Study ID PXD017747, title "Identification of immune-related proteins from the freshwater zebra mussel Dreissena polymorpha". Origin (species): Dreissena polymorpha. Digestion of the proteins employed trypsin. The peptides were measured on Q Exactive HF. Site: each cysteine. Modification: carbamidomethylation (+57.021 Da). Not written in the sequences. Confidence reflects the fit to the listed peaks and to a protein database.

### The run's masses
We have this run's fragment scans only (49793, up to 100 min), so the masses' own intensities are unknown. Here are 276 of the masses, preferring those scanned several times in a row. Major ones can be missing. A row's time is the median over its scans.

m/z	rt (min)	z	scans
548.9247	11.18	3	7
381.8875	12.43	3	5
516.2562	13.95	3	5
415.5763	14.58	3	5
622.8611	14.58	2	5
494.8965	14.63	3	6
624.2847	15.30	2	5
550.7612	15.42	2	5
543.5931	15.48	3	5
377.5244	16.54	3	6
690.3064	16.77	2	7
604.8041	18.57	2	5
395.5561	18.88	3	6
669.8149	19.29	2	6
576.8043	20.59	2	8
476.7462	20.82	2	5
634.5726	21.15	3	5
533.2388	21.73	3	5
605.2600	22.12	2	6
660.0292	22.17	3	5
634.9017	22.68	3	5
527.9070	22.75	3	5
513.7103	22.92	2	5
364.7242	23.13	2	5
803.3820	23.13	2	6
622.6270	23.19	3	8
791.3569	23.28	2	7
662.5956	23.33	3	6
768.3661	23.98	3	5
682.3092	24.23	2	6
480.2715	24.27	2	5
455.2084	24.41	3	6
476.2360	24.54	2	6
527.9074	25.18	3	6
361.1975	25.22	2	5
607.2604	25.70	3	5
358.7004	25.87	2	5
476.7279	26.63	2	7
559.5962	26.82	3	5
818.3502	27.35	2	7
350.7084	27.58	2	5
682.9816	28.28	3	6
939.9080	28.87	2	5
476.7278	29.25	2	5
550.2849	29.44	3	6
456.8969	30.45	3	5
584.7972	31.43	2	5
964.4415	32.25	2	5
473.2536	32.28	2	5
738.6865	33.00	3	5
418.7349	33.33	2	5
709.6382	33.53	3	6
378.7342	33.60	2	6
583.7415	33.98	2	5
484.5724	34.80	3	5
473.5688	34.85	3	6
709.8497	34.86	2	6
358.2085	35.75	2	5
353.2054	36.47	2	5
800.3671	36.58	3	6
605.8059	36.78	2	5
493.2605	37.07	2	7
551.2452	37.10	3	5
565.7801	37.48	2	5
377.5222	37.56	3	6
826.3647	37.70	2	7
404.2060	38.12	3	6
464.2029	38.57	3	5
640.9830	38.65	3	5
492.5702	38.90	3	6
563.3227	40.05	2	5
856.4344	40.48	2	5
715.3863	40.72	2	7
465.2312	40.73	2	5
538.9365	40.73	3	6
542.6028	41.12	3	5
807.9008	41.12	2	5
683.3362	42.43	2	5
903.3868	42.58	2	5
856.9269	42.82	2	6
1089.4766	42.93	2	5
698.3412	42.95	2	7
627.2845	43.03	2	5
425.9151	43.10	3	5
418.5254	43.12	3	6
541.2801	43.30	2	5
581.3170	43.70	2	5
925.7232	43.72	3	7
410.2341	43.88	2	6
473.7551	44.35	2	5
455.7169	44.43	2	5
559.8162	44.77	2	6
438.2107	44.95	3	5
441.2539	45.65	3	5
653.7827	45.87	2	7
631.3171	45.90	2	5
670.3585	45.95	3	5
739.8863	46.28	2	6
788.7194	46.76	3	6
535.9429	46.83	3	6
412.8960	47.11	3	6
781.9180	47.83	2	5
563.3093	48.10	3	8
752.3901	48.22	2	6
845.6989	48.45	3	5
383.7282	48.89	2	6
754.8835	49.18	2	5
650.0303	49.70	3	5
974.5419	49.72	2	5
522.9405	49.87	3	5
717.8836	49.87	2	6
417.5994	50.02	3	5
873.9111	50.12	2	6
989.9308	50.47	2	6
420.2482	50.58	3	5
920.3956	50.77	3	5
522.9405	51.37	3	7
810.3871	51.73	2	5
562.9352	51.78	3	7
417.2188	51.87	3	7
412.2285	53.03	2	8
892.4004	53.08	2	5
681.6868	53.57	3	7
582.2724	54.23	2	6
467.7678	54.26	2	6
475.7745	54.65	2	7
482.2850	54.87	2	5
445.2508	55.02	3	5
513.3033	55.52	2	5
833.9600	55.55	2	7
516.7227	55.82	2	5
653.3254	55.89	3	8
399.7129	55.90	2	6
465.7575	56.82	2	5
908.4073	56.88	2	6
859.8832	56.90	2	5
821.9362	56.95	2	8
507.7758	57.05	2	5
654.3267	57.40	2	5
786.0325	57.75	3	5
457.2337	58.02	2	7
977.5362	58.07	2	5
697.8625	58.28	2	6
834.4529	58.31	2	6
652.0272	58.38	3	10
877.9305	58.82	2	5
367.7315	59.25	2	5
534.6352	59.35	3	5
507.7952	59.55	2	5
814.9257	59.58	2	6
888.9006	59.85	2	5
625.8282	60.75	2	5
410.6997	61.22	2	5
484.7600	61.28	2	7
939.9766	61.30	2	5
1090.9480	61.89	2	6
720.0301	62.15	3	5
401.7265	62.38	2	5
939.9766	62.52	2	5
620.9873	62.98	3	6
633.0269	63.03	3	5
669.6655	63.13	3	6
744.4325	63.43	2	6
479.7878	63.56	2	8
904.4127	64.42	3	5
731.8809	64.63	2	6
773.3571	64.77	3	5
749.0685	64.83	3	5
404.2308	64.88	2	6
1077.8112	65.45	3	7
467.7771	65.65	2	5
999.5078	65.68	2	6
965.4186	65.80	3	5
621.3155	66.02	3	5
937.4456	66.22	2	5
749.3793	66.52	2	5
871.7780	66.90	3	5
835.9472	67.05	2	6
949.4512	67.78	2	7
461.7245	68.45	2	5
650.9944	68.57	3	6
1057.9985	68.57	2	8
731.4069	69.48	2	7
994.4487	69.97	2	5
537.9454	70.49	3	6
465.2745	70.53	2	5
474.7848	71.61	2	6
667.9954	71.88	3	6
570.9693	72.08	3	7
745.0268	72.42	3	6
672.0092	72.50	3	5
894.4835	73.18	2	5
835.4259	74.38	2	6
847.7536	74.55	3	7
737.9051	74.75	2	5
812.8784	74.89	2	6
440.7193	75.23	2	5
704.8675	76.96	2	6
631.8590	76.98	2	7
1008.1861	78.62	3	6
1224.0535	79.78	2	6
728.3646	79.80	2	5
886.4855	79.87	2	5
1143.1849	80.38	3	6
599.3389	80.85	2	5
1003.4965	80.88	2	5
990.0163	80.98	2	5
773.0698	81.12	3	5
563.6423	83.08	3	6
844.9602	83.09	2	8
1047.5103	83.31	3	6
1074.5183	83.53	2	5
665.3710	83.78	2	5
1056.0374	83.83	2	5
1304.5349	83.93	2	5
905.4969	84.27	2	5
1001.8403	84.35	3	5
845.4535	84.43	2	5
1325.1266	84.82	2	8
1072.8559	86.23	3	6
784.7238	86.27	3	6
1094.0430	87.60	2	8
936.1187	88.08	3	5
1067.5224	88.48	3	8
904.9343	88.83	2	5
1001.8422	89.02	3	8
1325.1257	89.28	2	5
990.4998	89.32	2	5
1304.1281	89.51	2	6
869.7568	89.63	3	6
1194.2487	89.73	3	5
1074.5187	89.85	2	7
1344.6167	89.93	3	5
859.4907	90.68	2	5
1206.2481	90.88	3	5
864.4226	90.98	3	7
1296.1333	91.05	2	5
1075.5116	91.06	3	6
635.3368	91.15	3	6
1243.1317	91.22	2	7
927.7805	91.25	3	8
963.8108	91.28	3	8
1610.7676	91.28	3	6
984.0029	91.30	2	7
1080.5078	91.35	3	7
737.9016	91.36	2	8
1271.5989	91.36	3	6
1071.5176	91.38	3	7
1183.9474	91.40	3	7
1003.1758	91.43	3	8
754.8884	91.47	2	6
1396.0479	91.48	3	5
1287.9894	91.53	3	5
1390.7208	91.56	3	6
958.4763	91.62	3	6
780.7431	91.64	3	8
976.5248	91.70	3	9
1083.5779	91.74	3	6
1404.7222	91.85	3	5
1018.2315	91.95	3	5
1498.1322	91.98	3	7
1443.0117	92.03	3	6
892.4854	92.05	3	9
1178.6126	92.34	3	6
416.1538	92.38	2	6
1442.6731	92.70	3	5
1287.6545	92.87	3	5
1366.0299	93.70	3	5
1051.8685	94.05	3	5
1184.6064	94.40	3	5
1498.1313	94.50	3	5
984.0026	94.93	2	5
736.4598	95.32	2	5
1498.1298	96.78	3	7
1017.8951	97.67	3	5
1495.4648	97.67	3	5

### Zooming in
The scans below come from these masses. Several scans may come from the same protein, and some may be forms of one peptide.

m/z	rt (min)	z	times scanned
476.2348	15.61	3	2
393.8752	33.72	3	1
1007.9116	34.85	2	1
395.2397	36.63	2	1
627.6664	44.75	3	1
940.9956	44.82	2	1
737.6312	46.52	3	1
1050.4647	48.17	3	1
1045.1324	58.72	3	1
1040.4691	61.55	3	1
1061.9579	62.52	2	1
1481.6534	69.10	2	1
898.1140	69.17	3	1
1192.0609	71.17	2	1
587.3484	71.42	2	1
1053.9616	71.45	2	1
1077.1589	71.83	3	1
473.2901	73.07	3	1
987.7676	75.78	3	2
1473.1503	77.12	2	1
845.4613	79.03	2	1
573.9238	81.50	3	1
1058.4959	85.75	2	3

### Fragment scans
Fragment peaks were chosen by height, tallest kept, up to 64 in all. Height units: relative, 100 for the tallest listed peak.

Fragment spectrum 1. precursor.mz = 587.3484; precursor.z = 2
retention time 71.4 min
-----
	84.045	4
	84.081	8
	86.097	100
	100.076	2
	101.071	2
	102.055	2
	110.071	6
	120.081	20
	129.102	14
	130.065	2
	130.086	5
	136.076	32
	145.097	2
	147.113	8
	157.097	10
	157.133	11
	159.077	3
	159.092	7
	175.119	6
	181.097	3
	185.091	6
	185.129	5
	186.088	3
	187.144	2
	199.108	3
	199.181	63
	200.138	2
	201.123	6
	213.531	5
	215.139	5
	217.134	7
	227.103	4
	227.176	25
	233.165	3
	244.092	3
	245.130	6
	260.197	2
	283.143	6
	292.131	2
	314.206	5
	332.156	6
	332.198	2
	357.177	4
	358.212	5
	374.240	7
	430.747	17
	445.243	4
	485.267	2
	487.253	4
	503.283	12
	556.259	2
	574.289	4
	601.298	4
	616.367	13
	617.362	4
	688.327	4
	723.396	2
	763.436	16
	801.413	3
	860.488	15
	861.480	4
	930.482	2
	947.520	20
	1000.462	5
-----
Assignment: IISPFIENIK (confidence 99%)
Peak assignments: 84.045 immonium E-H2O | 84.081 immonium K-NH3 | 86.097 immonium L/I | 102.055 immonium E | 120.081 immonium F | 129.102 y(1)-H2O | 130.086 y(1)-NH3 | 147.113 y(1) | 157.097 SP-CO internal | 185.091 SP internal | 199.181 a(2) | 201.123 IS internal | 217.134 PF-CO internal | 227.176 b(2) | 244.092 EN internal | 245.130 PF internal | 260.197 y(2) | 314.206 b(3) | 357.177 IEN internal | 358.212 PFI internal | 374.240 y(3) | 430.747 y(7)++ | 445.243 ISPF internal | 487.253 PFIE internal | 503.283 y(4) | 601.298 PFIEN internal | 616.367 y(5) | 763.436 y(6) | 860.488 y(7) | 947.520 y(8)

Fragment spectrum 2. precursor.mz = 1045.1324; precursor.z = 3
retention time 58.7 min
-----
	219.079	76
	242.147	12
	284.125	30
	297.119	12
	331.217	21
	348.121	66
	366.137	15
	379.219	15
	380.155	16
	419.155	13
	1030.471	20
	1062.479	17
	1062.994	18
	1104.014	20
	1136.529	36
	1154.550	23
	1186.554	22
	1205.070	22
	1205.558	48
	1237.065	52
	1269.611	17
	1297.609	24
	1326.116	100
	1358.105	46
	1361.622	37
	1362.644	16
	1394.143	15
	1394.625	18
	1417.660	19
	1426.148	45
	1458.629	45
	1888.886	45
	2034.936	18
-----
Assignment: AM(ox)EAGGQTTFCLQM(ox)ENMASQASPSIERR (confidence 45%); else AM(ox)EAGGQTTFCLQMENM(ox)ASQASPSIERR (confidence 45%)
Peak assignments, assuming the first: 219.079 b(2) | 284.125 b(3)-CH4SO | 331.217 y(2) | 348.121 b(3) | 379.219 y(6)++ | 419.155 b(4) | 1062.479 y(18)++ | 1186.554 y(20)++ | 1205.070 y(21)-CH4SO++ | 1237.065 y(21)++ | 1326.116 y(24)-CH4SO++ | 1358.105 y(24)++

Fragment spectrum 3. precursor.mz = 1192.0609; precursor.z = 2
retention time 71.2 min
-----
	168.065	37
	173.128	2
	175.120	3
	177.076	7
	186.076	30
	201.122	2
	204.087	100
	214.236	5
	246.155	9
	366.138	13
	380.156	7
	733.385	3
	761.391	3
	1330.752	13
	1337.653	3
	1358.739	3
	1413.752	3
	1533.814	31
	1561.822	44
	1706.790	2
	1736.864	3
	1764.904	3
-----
Assignment: none found

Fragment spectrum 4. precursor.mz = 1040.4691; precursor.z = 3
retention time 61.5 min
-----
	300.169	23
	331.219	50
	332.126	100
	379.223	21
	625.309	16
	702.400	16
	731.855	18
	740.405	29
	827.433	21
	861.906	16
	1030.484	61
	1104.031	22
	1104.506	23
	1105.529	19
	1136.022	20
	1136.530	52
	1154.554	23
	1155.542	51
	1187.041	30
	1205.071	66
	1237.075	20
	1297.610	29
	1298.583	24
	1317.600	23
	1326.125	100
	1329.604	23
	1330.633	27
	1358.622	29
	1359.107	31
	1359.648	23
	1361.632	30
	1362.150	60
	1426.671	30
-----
Assignment: AMEAGGQTTFCLQMENM(ox)ASQASPSIERR picked at isotope +2 (confidence 80%); else AMEAGGQTTFCLQM(ox)ENMASQASPSIERR picked at isotope +2 (confidence 10%)
Peak assignments, assuming the first: 331.219 y(2) | 332.126 b(3) | 379.223 y(6)++ | 731.855 y(13)++ | 740.405 y(6)-NH3 | 827.433 y(7)-NH3 | 861.906 y(15)++ | 1136.022 y(19)++ | 1136.530 y(19)++ isotope | 1205.071 y(21)-CH4SO++ | 1237.075 y(21)++ | 1297.610 y(23)-CH4SO++ | 1329.604 y(23)++ | 1330.633 y(12)-H2O

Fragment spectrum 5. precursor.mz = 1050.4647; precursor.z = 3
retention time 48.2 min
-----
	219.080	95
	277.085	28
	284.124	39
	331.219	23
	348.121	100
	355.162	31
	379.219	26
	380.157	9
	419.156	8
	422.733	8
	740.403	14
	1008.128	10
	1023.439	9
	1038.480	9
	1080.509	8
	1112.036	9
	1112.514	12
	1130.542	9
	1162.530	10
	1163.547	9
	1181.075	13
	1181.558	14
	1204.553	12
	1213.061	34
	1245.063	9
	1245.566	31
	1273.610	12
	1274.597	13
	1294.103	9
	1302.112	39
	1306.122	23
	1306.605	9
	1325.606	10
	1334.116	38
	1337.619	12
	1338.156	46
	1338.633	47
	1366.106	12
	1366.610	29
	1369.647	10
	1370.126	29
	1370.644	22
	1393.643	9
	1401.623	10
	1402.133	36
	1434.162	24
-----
Assignment: AM(ox)EAGGQTTFCLQM(diox)ENMASQASPSIERR (confidence 20%); else AM(ox)EAGGQTTFCLQMENM(diox)ASQASPSIERR (confidence 20%)
Peak assignments, assuming the first: 219.080 b(2) | 284.124 b(3)-CH4SO | 331.219 y(2) | 348.121 b(3) | 355.162 b(4)-CH4SO | 379.219 y(6)++ | 419.156 b(4) | 422.733 y(7)++ | 740.403 y(6)-NH3 | 1245.063 y(21)++ | 1337.619 y(23)++ | 1366.106 y(24)++ | 1366.610 y(24)++ isotope | 1401.623 y(25)++

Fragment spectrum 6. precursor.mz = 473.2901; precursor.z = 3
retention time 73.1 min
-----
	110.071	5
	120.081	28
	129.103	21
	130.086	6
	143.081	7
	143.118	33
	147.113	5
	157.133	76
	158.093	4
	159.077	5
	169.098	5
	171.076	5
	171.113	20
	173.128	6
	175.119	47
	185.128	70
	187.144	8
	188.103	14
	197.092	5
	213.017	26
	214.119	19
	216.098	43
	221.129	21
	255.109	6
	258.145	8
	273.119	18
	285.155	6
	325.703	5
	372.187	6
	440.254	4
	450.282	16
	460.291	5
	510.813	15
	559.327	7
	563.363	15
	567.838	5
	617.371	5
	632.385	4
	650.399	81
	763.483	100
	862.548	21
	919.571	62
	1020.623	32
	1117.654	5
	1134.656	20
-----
Assignment: IAVNTGVLSLFKR (confidence 99%)
Peak assignments: 120.081 immonium F | 143.118 AV-CO internal | 157.133 a(2) | 158.093 y(1)-NH3 | 159.077 TG internal | 171.113 AV internal | 175.119 y(1) | 185.128 b(2) | 188.103 NT-CO internal | 214.119 VN internal | 216.098 NT internal | 255.109 NTG-H2O internal | 258.145 TGV internal | 273.119 NTG internal | 285.155 AVN internal | 325.703 y(5)++ | 372.187 VNTG internal | 450.282 y(3) | 460.291 y(8)++ | 510.813 y(9)++ | 559.327 y(10)-NH3++ | 563.363 y(4) | 567.838 y(10)++ | 617.371 y(11)++ | 632.385 y(5)-H2O | 650.399 y(5) | 763.483 y(6) | 862.548 y(7) | 919.571 y(8) | 1020.623 y(9) | 1134.656 y(10)

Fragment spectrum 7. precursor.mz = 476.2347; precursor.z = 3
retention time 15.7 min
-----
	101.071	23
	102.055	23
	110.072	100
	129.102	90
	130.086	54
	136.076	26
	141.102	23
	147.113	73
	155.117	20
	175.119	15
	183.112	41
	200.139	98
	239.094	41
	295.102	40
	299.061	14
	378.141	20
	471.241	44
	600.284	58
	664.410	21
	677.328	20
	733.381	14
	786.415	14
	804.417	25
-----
Assignment: none found

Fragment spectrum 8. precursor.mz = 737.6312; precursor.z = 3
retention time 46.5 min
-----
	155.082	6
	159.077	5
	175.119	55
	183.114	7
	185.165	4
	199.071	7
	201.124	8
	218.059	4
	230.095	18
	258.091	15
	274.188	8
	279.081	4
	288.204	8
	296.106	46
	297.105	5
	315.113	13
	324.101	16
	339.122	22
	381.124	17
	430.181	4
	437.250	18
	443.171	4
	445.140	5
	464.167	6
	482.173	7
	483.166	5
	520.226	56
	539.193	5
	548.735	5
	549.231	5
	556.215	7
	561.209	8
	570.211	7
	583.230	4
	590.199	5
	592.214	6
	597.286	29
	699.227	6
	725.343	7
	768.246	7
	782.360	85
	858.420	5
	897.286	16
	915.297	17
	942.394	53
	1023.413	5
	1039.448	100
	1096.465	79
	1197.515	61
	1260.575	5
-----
Assignment: CYGTGCSEVTGPCGQCYVR (confidence 75%)
Peak assignments: 155.082 GP internal | 159.077 GT internal | 175.119 y(1) | 183.114 VT-H2O internal | 201.124 VT internal | 218.059 GC internal | 230.095 PC-CO internal | 258.091 PC internal | 274.188 y(2) | 296.106 a(2) | 315.113 GPC internal | 324.101 b(2) | 381.124 b(3) | 437.250 y(3) | 443.171 PCGQ internal | 482.173 b(4) | 520.226 y(8)++ | 539.193 b(5) | 548.735 y(9)++ | 597.286 y(4) | 699.227 b(6) | 725.343 y(5) | 768.246 b(7)-H2O | 782.360 y(6) | 897.286 b(8)-H2O | 915.297 b(8) | 942.394 y(7) | 1039.448 y(8) | 1096.465 y(9) | 1197.515 y(10)

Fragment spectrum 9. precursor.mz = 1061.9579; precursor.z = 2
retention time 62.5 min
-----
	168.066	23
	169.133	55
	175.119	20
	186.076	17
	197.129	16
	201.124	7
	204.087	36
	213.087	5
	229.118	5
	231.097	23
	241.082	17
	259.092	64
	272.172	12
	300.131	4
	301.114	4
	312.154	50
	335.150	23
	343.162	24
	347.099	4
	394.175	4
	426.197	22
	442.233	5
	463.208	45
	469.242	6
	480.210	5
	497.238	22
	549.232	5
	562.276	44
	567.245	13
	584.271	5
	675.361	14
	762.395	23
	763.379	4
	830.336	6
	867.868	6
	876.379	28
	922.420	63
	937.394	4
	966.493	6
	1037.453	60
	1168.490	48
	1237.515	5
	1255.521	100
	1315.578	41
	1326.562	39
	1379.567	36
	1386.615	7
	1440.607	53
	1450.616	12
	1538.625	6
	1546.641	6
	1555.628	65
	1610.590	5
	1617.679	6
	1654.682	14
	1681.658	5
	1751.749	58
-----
Assignment: DLNVACAPNACAM(ox)GMCVPR (confidence 60%); else DLNVACAPNACAMGM(ox)CVPR (confidence 30%)
Peak assignments, assuming the first: 175.119 y(1) | 201.124 a(2) | 229.118 b(2) | 272.172 y(2) | 343.162 b(3) | 442.233 b(4) | 549.232 y(9)++ | 937.394 y(8) | 1168.490 y(10) | 1315.578 y(12)-CH4SO | 1379.567 y(12) | 1386.615 y(13)-CH4SO | 1450.616 y(13) | 1546.641 y(14)-CH4SO | 1617.679 y(15)-CH4SO | 1681.658 y(15)

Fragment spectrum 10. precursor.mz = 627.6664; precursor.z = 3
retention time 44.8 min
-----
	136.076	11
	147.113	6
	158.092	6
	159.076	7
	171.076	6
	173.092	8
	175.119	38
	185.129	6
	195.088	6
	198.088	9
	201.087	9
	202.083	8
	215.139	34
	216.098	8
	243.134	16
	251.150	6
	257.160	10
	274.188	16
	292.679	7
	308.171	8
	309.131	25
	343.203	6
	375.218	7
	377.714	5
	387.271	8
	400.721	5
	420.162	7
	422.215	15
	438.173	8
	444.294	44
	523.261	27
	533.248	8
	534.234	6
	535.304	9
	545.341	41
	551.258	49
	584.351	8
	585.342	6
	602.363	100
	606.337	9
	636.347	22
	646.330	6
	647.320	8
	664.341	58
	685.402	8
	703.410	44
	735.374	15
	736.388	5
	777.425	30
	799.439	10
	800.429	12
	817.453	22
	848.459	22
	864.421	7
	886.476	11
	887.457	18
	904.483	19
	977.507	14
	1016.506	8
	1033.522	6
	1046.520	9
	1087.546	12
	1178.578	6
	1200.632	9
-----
Assignment: LENGHIIAESNTGTGLVR (confidence 99%)
Peak assignments: 158.092 y(1)-NH3 | 159.076 TG internal | 173.092 AE-CO internal | 175.119 y(1) | 185.129 IA internal | 195.088 GH internal | 198.088 NT-H2O internal | 201.087 AE internal | 202.083 SN internal | 215.139 a(2) | 216.098 NT internal | 243.134 b(2) | 251.150 HI internal | 257.160 y(2)-NH3 | 274.188 y(2) | 292.679 y(6)-H2O++ | 308.171 GHI internal | 309.131 NGH internal | 343.203 y(7)-H2O++ | 387.271 y(3) | 400.721 y(8)-NH3++ | 422.215 NGHI internal | 438.173 ENGH internal | 444.294 y(4) | 523.261 a(5) | 533.248 b(5)-H2O | 534.234 b(5)-NH3 | 545.341 y(5) | 551.258 b(5) | 584.351 y(6)-H2O | 585.342 y(6)-NH3 | 602.363 y(6) | 636.347 a(6) | 646.330 b(6)-H2O | 647.320 b(6)-NH3 | 664.341 b(6) | 685.402 y(7)-H2O | 703.410 y(7) | 777.425 b(7) | 799.439 y(8)-H2O | 800.429 y(8)-NH3 | 817.453 y(8) | 848.459 b(8) | 886.476 y(9)-H2O | 887.457 y(9)-NH3 | 904.483 y(9) | 977.507 b(9) | 1016.506 y(10)-NH3 | 1033.522 y(10) | 1046.520 b(10)-H2O | 1087.546 y(11)-NH3 | 1178.578 b(11) | 1200.632 y(12)-NH3

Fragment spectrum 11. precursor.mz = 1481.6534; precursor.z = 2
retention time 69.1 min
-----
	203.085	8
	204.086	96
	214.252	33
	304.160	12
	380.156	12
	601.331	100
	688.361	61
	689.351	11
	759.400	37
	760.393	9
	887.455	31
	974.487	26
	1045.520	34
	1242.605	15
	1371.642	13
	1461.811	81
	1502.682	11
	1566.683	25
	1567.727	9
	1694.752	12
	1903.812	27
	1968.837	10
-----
Assignment: AMEAGGQTTFCLQMENM(ox)ASQASPSIER picked at isotope +1 (confidence 60%); else AMEAGGQTTFCLQM(ox)ENMASQASPSIER picked at isotope +1 (confidence 30%)
Peak assignments, assuming the first: 203.085 b(2) | 304.160 y(2) | 601.331 y(5) | 688.361 y(6) | 759.400 y(7) | 887.455 y(8) | 974.487 y(9) | 1045.520 y(10) | 1242.605 y(12)-CH4SO | 1371.642 y(13)-CH4SO | 1502.682 y(14)-CH4SO | 1566.683 y(14) | 1694.752 y(15)

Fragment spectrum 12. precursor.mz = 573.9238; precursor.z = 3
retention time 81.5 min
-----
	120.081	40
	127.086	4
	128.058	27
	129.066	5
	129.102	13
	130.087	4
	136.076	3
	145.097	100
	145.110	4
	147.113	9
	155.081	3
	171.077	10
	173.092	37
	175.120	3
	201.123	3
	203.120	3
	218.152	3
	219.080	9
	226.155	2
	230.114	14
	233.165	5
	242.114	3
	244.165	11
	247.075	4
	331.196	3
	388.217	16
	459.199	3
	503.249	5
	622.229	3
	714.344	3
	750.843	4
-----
Assignment: no confident match

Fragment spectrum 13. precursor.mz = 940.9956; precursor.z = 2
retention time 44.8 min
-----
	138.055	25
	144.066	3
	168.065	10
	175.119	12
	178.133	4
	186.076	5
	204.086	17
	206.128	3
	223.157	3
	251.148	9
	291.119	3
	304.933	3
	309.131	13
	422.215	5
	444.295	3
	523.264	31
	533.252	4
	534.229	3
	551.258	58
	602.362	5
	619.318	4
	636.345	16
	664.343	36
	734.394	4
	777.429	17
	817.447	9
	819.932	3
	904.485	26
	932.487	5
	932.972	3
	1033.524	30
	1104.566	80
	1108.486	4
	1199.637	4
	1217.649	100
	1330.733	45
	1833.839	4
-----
Same neutral mass as scan 10, in a different charge state and at about the same time. Recurring here: that scan's b(6), b(7), y(1), y(4), y(6), y(8), y(9) and y(10).
Assignment: LENGHIIAESNTGTGLVR (confidence 99%)
Peak assignments: 175.119 y(1) | 223.157 HI-CO internal | 251.148 HI internal | 309.131 NGH internal | 422.215 NGHI internal | 444.295 y(4) | 523.264 a(5) | 533.252 b(5)-H2O | 534.229 b(5)-NH3 | 551.258 b(5) | 602.362 y(6) | 636.345 a(6) | 664.343 b(6) | 734.394 y(14)++ | 777.429 b(7) | 817.447 y(8) | 819.932 y(16)++ | 904.485 y(9) | 932.487 p-NH3++ | 1033.524 y(10) | 1104.566 y(11) | 1199.637 y(12)-H2O | 1217.649 y(12) | 1330.733 y(13)

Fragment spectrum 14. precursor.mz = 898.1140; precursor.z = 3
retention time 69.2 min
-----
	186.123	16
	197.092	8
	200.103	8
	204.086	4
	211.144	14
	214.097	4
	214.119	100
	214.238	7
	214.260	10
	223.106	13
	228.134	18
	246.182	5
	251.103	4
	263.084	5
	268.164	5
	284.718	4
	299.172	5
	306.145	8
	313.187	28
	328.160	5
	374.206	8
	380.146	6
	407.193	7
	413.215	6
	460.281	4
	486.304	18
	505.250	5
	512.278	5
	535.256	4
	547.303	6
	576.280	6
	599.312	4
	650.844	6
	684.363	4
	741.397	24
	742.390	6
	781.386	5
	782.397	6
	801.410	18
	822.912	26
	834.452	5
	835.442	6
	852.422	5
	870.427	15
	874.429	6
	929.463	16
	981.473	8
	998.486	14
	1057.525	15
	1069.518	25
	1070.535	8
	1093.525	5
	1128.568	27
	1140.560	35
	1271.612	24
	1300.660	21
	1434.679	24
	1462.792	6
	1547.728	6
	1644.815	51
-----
Assignment: unassigned

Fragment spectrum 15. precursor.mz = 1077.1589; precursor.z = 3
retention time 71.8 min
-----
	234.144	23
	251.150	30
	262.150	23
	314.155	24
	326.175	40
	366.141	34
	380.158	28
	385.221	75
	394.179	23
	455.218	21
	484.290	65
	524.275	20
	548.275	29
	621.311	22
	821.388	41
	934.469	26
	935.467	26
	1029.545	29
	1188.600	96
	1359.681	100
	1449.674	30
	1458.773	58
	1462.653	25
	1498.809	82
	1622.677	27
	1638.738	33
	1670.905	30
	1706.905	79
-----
Assignment: unassigned

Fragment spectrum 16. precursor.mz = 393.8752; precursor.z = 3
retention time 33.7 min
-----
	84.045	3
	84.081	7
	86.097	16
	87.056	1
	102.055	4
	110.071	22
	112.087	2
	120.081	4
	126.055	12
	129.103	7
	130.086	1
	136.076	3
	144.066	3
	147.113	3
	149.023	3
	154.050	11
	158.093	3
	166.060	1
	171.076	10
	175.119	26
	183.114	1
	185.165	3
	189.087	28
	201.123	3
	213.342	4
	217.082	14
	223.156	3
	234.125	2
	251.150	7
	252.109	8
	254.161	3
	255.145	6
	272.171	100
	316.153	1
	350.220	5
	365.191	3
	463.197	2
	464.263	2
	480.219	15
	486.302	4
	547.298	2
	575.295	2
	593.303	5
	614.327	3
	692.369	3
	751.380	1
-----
Assignment: SEVLHNIDPR (confidence 99%)
Peak assignments: 84.045 immonium E-H2O | 86.097 immonium L/I | 87.056 immonium N | 102.055 immonium E | 110.071 immonium H | 112.087 immonium R-NH3 | 158.093 y(1)-NH3 | 175.119 y(1) | 189.087 a(2) | 217.082 b(2) | 223.156 LH-CO internal | 251.150 LH internal | 252.109 HN internal | 254.161 y(2)-H2O | 255.145 y(2)-NH3 | 272.171 y(2) | 316.153 b(3) | 350.220 VLH internal | 365.191 LHN internal | 464.263 VLHN internal | 480.219 HNID internal | 614.327 y(5) | 751.380 y(6)

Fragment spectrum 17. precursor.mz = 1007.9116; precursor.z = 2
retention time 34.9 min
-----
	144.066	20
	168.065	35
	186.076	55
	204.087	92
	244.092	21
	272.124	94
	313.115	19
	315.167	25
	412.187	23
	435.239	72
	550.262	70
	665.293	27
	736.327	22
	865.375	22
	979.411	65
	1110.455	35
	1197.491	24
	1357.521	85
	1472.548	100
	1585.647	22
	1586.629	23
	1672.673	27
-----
Assignment: VGDASLDCSMNEADDCKK (confidence 99%)
Peak assignments: 244.092 NE internal | 272.124 b(3) | 412.187 b(5)-H2O | 435.239 y(3) | 550.262 y(4) | 665.293 y(5) | 736.327 y(6) | 865.375 y(7) | 979.411 y(8) | 1110.455 y(9) | 1197.491 y(10) | 1357.521 y(11) | 1472.548 y(12) | 1585.647 y(13) | 1672.673 y(14)

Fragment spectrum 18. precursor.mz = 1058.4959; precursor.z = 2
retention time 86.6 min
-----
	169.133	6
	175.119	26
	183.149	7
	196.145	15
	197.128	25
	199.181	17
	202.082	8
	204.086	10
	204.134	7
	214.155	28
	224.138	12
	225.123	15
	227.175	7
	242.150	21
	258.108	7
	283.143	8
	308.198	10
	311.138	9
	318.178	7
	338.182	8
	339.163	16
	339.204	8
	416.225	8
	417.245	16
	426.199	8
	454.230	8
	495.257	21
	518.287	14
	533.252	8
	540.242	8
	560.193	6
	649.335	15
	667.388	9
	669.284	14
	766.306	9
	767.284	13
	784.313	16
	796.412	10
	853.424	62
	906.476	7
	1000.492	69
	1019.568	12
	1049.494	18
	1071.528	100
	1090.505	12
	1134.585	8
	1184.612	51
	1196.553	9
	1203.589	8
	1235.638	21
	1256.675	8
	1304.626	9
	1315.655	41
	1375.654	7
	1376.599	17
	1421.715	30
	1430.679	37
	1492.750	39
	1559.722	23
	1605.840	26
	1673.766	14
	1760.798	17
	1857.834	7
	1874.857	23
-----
Assignment: QLNSNEDMLAFGFMTLER (confidence 99%)
Peak assignments: 175.119 y(1) | 202.082 NS internal | 214.155 a(2) | 224.138 b(2)-H2O | 225.123 b(2)-NH3 | 242.150 b(2) | 338.182 b(3)-H2O | 339.163 b(3)-NH3 | 417.245 y(3) | 426.199 b(4)-NH3 | 540.242 b(5)-NH3 | 649.335 y(5) | 669.284 b(6)-NH3 | 784.313 b(7)-NH3 | 853.424 y(7) | 1000.492 y(8) | 1049.494 p-H2O++ | 1071.528 y(9) | 1184.612 y(10) | 1315.655 y(11) | 1430.679 y(12) | 1559.722 y(13) | 1673.766 y(14) | 1760.798 y(15) | 1874.857 y(16)
Looks chimeric with: QLGNVIAWTDISGNVFGAVR/2 at m/z 1059.06, with 906.476 y(9) | 1019.568 y(10) | 1134.585 y(11) | 1235.638 y(12) | 1421.715 y(13) | 1492.750 y(14) | 1605.840 y(15)

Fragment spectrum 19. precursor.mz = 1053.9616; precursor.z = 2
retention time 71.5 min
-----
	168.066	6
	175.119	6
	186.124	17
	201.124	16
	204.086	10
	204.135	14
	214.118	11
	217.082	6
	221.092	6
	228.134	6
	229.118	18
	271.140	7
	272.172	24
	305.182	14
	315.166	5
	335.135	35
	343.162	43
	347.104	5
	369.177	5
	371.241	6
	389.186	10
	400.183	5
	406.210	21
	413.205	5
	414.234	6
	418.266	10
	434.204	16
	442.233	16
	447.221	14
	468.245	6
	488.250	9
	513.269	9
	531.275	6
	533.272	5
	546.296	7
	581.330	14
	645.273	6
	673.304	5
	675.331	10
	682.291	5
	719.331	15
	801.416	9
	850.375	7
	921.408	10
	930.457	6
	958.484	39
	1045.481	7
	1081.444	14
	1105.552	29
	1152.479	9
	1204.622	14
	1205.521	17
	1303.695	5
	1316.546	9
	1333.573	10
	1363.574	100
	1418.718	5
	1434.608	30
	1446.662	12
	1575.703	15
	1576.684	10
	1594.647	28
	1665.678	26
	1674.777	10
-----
Assignment: DLNVACAPNACAMGMCVPR (confidence 90%)
Peak assignments: 175.119 y(1) | 186.124 NV-CO internal | 201.124 a(2) | 214.118 NV internal | 228.134 LN internal | 229.118 b(2) | 272.172 y(2) | 315.166 a(3) | 343.162 b(3) | 371.241 y(3) | 414.234 a(4) | 442.233 b(4) | 513.269 b(5) | 531.275 y(4) | 673.304 b(6) | 682.291 y(12)++ | 719.331 y(6) | 850.375 y(7) | 921.408 y(8) | 1081.444 y(9) | 1152.479 y(10) | 1363.574 y(12) | 1434.608 y(13) | 1594.647 y(14) | 1665.678 y(15)
Looks chimeric with: YGNVVELQCDEGYYLTGK/2 at m/z 1054.49, with 204.135 y(2) | 221.092 b(2) | 305.182 y(3) | 335.135 b(3) | 418.266 y(4) | 434.204 b(4) | 533.272 b(5) | 581.330 y(5) | 801.416 y(7) | 930.457 y(8) | 1045.481 y(9) | 1205.521 y(10) | 1333.573 y(11) | 1446.662 y(12) | 1575.703 y(13) | 1674.777 y(14)

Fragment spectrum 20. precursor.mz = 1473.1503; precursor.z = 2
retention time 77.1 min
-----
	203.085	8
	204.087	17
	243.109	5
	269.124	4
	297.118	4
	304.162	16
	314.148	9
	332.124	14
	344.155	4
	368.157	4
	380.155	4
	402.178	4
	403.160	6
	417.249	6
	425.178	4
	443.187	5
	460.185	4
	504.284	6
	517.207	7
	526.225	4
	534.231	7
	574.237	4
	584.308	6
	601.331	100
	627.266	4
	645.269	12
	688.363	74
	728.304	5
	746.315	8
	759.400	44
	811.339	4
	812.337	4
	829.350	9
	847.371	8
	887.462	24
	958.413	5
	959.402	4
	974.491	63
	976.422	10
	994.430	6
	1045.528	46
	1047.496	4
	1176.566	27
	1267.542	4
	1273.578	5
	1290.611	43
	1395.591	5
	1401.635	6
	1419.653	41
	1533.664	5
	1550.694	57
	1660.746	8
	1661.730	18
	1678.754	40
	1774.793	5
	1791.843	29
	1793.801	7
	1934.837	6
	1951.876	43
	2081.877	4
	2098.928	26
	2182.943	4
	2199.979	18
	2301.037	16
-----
Assignment: AMEAGGQTTFCLQMENMASQASPSIER (confidence 99%)
Peak assignments: 203.085 b(2) | 243.109 GGQ internal | 304.162 y(2) | 314.148 AGGQ internal | 332.124 b(3) | 344.155 GGQT internal | 402.178 CLQ internal | 403.160 b(4) | 417.249 y(3) | 460.185 b(5) | 504.284 y(4) | 517.207 b(6) | 584.308 y(5)-NH3 | 601.331 y(5) | 645.269 b(7) | 688.363 y(6) | 728.304 b(8)-H2O | 746.315 b(8) | 759.400 y(7) | 829.350 b(9)-H2O | 847.371 b(9) | 887.462 y(8) | 974.491 y(9) | 994.430 b(10) | 1045.528 y(10) | 1176.566 y(11) | 1267.542 b(12) | 1273.578 y(12)-NH3 | 1290.611 y(12) | 1395.591 b(13) | 1401.635 y(13)-H2O | 1419.653 y(13) | 1533.664 y(14)-NH3 | 1550.694 y(14) | 1660.746 y(15)-H2O | 1661.730 y(15)-NH3 | 1678.754 y(15) | 1774.793 y(16)-NH3 | 1791.843 y(16) | 1934.837 y(17)-NH3 | 1951.876 y(17) | 2098.928 y(18) | 2182.943 y(19)-NH3 | 2199.979 y(19) | 2301.037 y(20)

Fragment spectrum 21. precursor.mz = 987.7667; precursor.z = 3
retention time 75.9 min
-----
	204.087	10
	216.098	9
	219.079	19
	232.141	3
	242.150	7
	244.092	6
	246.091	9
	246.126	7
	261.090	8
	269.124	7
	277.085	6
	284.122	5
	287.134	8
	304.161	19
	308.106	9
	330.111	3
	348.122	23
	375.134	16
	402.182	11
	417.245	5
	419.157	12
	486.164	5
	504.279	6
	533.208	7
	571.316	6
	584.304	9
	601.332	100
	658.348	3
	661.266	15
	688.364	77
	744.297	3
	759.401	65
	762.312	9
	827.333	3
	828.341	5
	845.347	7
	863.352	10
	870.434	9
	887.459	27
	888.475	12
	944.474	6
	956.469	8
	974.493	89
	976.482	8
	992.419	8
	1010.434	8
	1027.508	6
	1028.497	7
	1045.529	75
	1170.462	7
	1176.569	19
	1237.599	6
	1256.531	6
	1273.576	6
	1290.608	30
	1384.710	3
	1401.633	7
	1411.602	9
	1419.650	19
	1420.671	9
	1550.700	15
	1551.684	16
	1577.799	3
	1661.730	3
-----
Compared with scan 20, this peptide measures about 15.99 Da heavier. Shared peaks include scan 20's y(7), y(8), y(9), y(10), y(11), y(12), y(13) and y(14). Moved by the same mass: that scan's b(2) to 219.079, b(3) to 348.122, b(4) to 419.157, b(6) to 533.208, b(7) to 661.266.
Assignment: AM(ox)EAGGQTTFCLQMENMASQASPSIER (confidence 99%)
Peak assignments: 216.098 SQ internal | 219.079 b(2) | 242.150 LQ internal | 244.092 EN internal | 246.091 NM internal | 261.090 ME internal | 277.085 M(ox)E internal | 284.122 b(3)-CH4SO | 287.134 y(2)-NH3 | 304.161 y(2) | 308.106 FC internal | 330.111 b(3)-H2O | 348.122 b(3) | 375.134 MEN internal | 402.182 CLQ internal | 417.245 y(3) | 419.157 b(4) | 504.279 y(4) | 533.208 b(6) | 584.304 y(5)-NH3 | 601.332 y(5) | 661.266 b(7) | 688.364 y(6) | 744.297 b(8)-H2O | 759.401 y(7) | 762.312 b(8) | 845.347 b(9)-H2O | 863.352 b(9) | 870.434 y(8)-NH3 | 887.459 y(8) | 956.469 y(9)-H2O | 974.493 y(9) | 992.419 b(10)-H2O | 1010.434 b(10) | 1027.508 y(10)-H2O | 1028.497 y(10)-NH3 | 1045.529 y(10) | 1170.462 b(11) | 1176.569 y(11) | 1273.576 y(12)-NH3 | 1290.608 y(12) | 1401.633 y(13)-H2O | 1411.602 b(13) | 1419.650 y(13) | 1550.700 y(14) | 1661.730 y(15)-NH3

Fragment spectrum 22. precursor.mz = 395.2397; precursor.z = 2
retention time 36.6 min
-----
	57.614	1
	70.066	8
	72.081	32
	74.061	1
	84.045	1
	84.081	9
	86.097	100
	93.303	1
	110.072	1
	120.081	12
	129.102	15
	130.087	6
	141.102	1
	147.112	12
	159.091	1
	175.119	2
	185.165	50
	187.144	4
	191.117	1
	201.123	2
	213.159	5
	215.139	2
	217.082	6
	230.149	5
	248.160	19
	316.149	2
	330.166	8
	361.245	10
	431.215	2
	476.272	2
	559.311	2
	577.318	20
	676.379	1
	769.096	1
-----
Assignment: LVTDLTK (confidence 95%)
Peak assignments: 72.081 immonium V | 74.061 immonium T | 84.081 immonium K-NH3 | 86.097 immonium L/I | 129.102 y(1)-H2O | 130.087 y(1)-NH3 | 147.112 y(1) | 185.165 a(2) | 187.144 LT-CO internal | 201.123 VT internal | 213.159 b(2) | 215.139 LT internal | 217.082 TD internal | 230.149 y(2)-H2O | 248.160 y(2) | 316.149 VTD internal | 330.166 TDL internal | 361.245 y(3) | 431.215 TDLT internal | 476.272 y(4) | 559.311 y(5)-H2O | 577.318 y(5)

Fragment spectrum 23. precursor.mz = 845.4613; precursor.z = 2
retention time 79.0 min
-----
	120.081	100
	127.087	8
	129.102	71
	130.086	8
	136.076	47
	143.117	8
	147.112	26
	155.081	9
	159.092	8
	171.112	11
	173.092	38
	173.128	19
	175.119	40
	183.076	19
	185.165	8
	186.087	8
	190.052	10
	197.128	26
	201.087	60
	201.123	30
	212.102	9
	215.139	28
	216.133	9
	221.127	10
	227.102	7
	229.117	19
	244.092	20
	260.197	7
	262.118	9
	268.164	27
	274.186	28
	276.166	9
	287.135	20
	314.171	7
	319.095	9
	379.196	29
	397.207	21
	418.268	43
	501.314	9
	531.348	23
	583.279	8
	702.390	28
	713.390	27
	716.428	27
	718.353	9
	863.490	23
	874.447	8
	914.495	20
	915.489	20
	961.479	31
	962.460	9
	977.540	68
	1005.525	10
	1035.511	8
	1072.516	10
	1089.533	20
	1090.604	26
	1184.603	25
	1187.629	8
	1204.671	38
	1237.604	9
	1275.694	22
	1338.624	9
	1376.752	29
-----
Assignment: EAITANINFNAITGLK (confidence 99%)
Peak assignments: 120.081 immonium F | 129.102 y(1)-H2O | 130.086 y(1)-NH3 | 143.117 GL-CO internal | 147.112 y(1) | 171.112 GL internal | 173.092 a(2) | 183.076 b(2)-H2O | 186.087 AN internal | 197.128 IT-H2O internal | 201.087 b(2) | 215.139 IT internal | 260.197 y(2) | 262.118 NF internal | 287.135 TAN internal | 314.171 b(3) | 397.207 b(4)-H2O | 418.268 y(4) | 531.348 y(5) | 713.390 b(7) | 716.428 y(7) | 863.490 y(8) | 977.540 y(9) | 1187.629 y(11)-NH3 | 1204.671 y(11) | 1275.694 y(12) | 1376.752 y(13)
Looks chimeric with: GAQDYGLSKEFTFQSGDLWEVR/3 at m/z 845.07, with 175.119 y(1) | 274.186 y(2) | 702.390 y(5) | 874.447 y(7) | 961.479 y(8) | 1089.533 y(9)

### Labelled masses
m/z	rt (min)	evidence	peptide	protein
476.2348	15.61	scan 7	no label	-
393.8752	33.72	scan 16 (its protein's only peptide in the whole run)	SEVLHNIDPR	Sulfatase N-terminal domain-containing protein (A0A9D4M5H1) (rests on one peptide)
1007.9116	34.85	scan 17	VGDASLDCSMNEADDCKK	Uncharacterized protein (A0A9D4R041)
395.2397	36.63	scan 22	LVTDLTK	ALB of Bos taurus, a contaminant
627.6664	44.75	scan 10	LENGHIIAESNTGTGLVR	Laminin G domain-containing protein (A0A9D4I9K3)
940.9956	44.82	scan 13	LENGHIIAESNTGTGLVR	Laminin G domain-containing protein (A0A9D4I9K3)
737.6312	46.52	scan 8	CYGTGCSEVTGPCGQCYVR (uncertain)	-
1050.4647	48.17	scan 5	AM(ox)EAGGQTTFCLQM(diox)ENMASQASPSIERR (only a guess)	Uncharacterized protein (A0A9D4K8L4), if the peptide is right
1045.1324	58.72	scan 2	AM(ox)EAGGQTTFCLQM(ox)ENMASQASPSIERR (site uncertain)	Uncharacterized protein (A0A9D4K8L4)
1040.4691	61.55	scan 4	AMEAGGQTTFCLQMENM(ox)ASQASPSIERR picked at isotope +2 (site uncertain)	Uncharacterized protein (A0A9D4K8L4)
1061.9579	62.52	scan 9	DLNVACAPNACAM(ox)GMCVPR (site uncertain)	Laminin G domain-containing protein (A0A9D4I9K3)
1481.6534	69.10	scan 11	AMEAGGQTTFCLQMENM(ox)ASQASPSIER picked at isotope +1 (site uncertain)	Uncharacterized protein (A0A9D4K8L4)
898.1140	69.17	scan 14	no label	-
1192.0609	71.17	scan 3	no label	-
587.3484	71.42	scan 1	IISPFIENIK	Uncharacterized protein (A0A9D3YCG8)
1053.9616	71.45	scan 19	DLNVACAPNACAMGMCVPR	Laminin G domain-containing protein (A0A9D4I9K3)
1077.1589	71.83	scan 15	no label	-
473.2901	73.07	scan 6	IAVNTGVLSLFKR	Laminin G domain-containing protein (A0A9D4I9K3)
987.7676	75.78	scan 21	AM(ox)EAGGQTTFCLQMENMASQASPSIER	Uncharacterized protein (A0A9D4K8L4)
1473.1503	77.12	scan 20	AMEAGGQTTFCLQMENMASQASPSIER	Uncharacterized protein (A0A9D4K8L4)
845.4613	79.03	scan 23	EAITANINFNAITGLK	Uncharacterized protein (A0A9D3YCG8)
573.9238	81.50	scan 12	no label	-
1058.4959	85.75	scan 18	QLNSNEDMLAFGFMTLER	Laminin G domain-containing protein (A0A9D4I9K3)

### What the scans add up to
- Scans 1 and 23: 2 peptides of Uncharacterized protein (DPMN_085285, A0A9D3YCG8). These scans cover residues 365-380 and 707-716 of its 822 residues.
- Scans 2, 4, 11, 20 and 21: 2 peptides of Uncharacterized protein (DPMN_108185, A0A9D4K8L4). These scans cover residues 4-31 of its 67 residues. Scan 5 may belong here too.
- Scans 6, 9, 10, 13, 18 and 19: 4 peptides of Laminin G domain-containing protein (DPMN_186673, A0A9D4I9K3). These scans cover residues 154-172, 217-234, 255-272 and 308-320 of its 505 residues.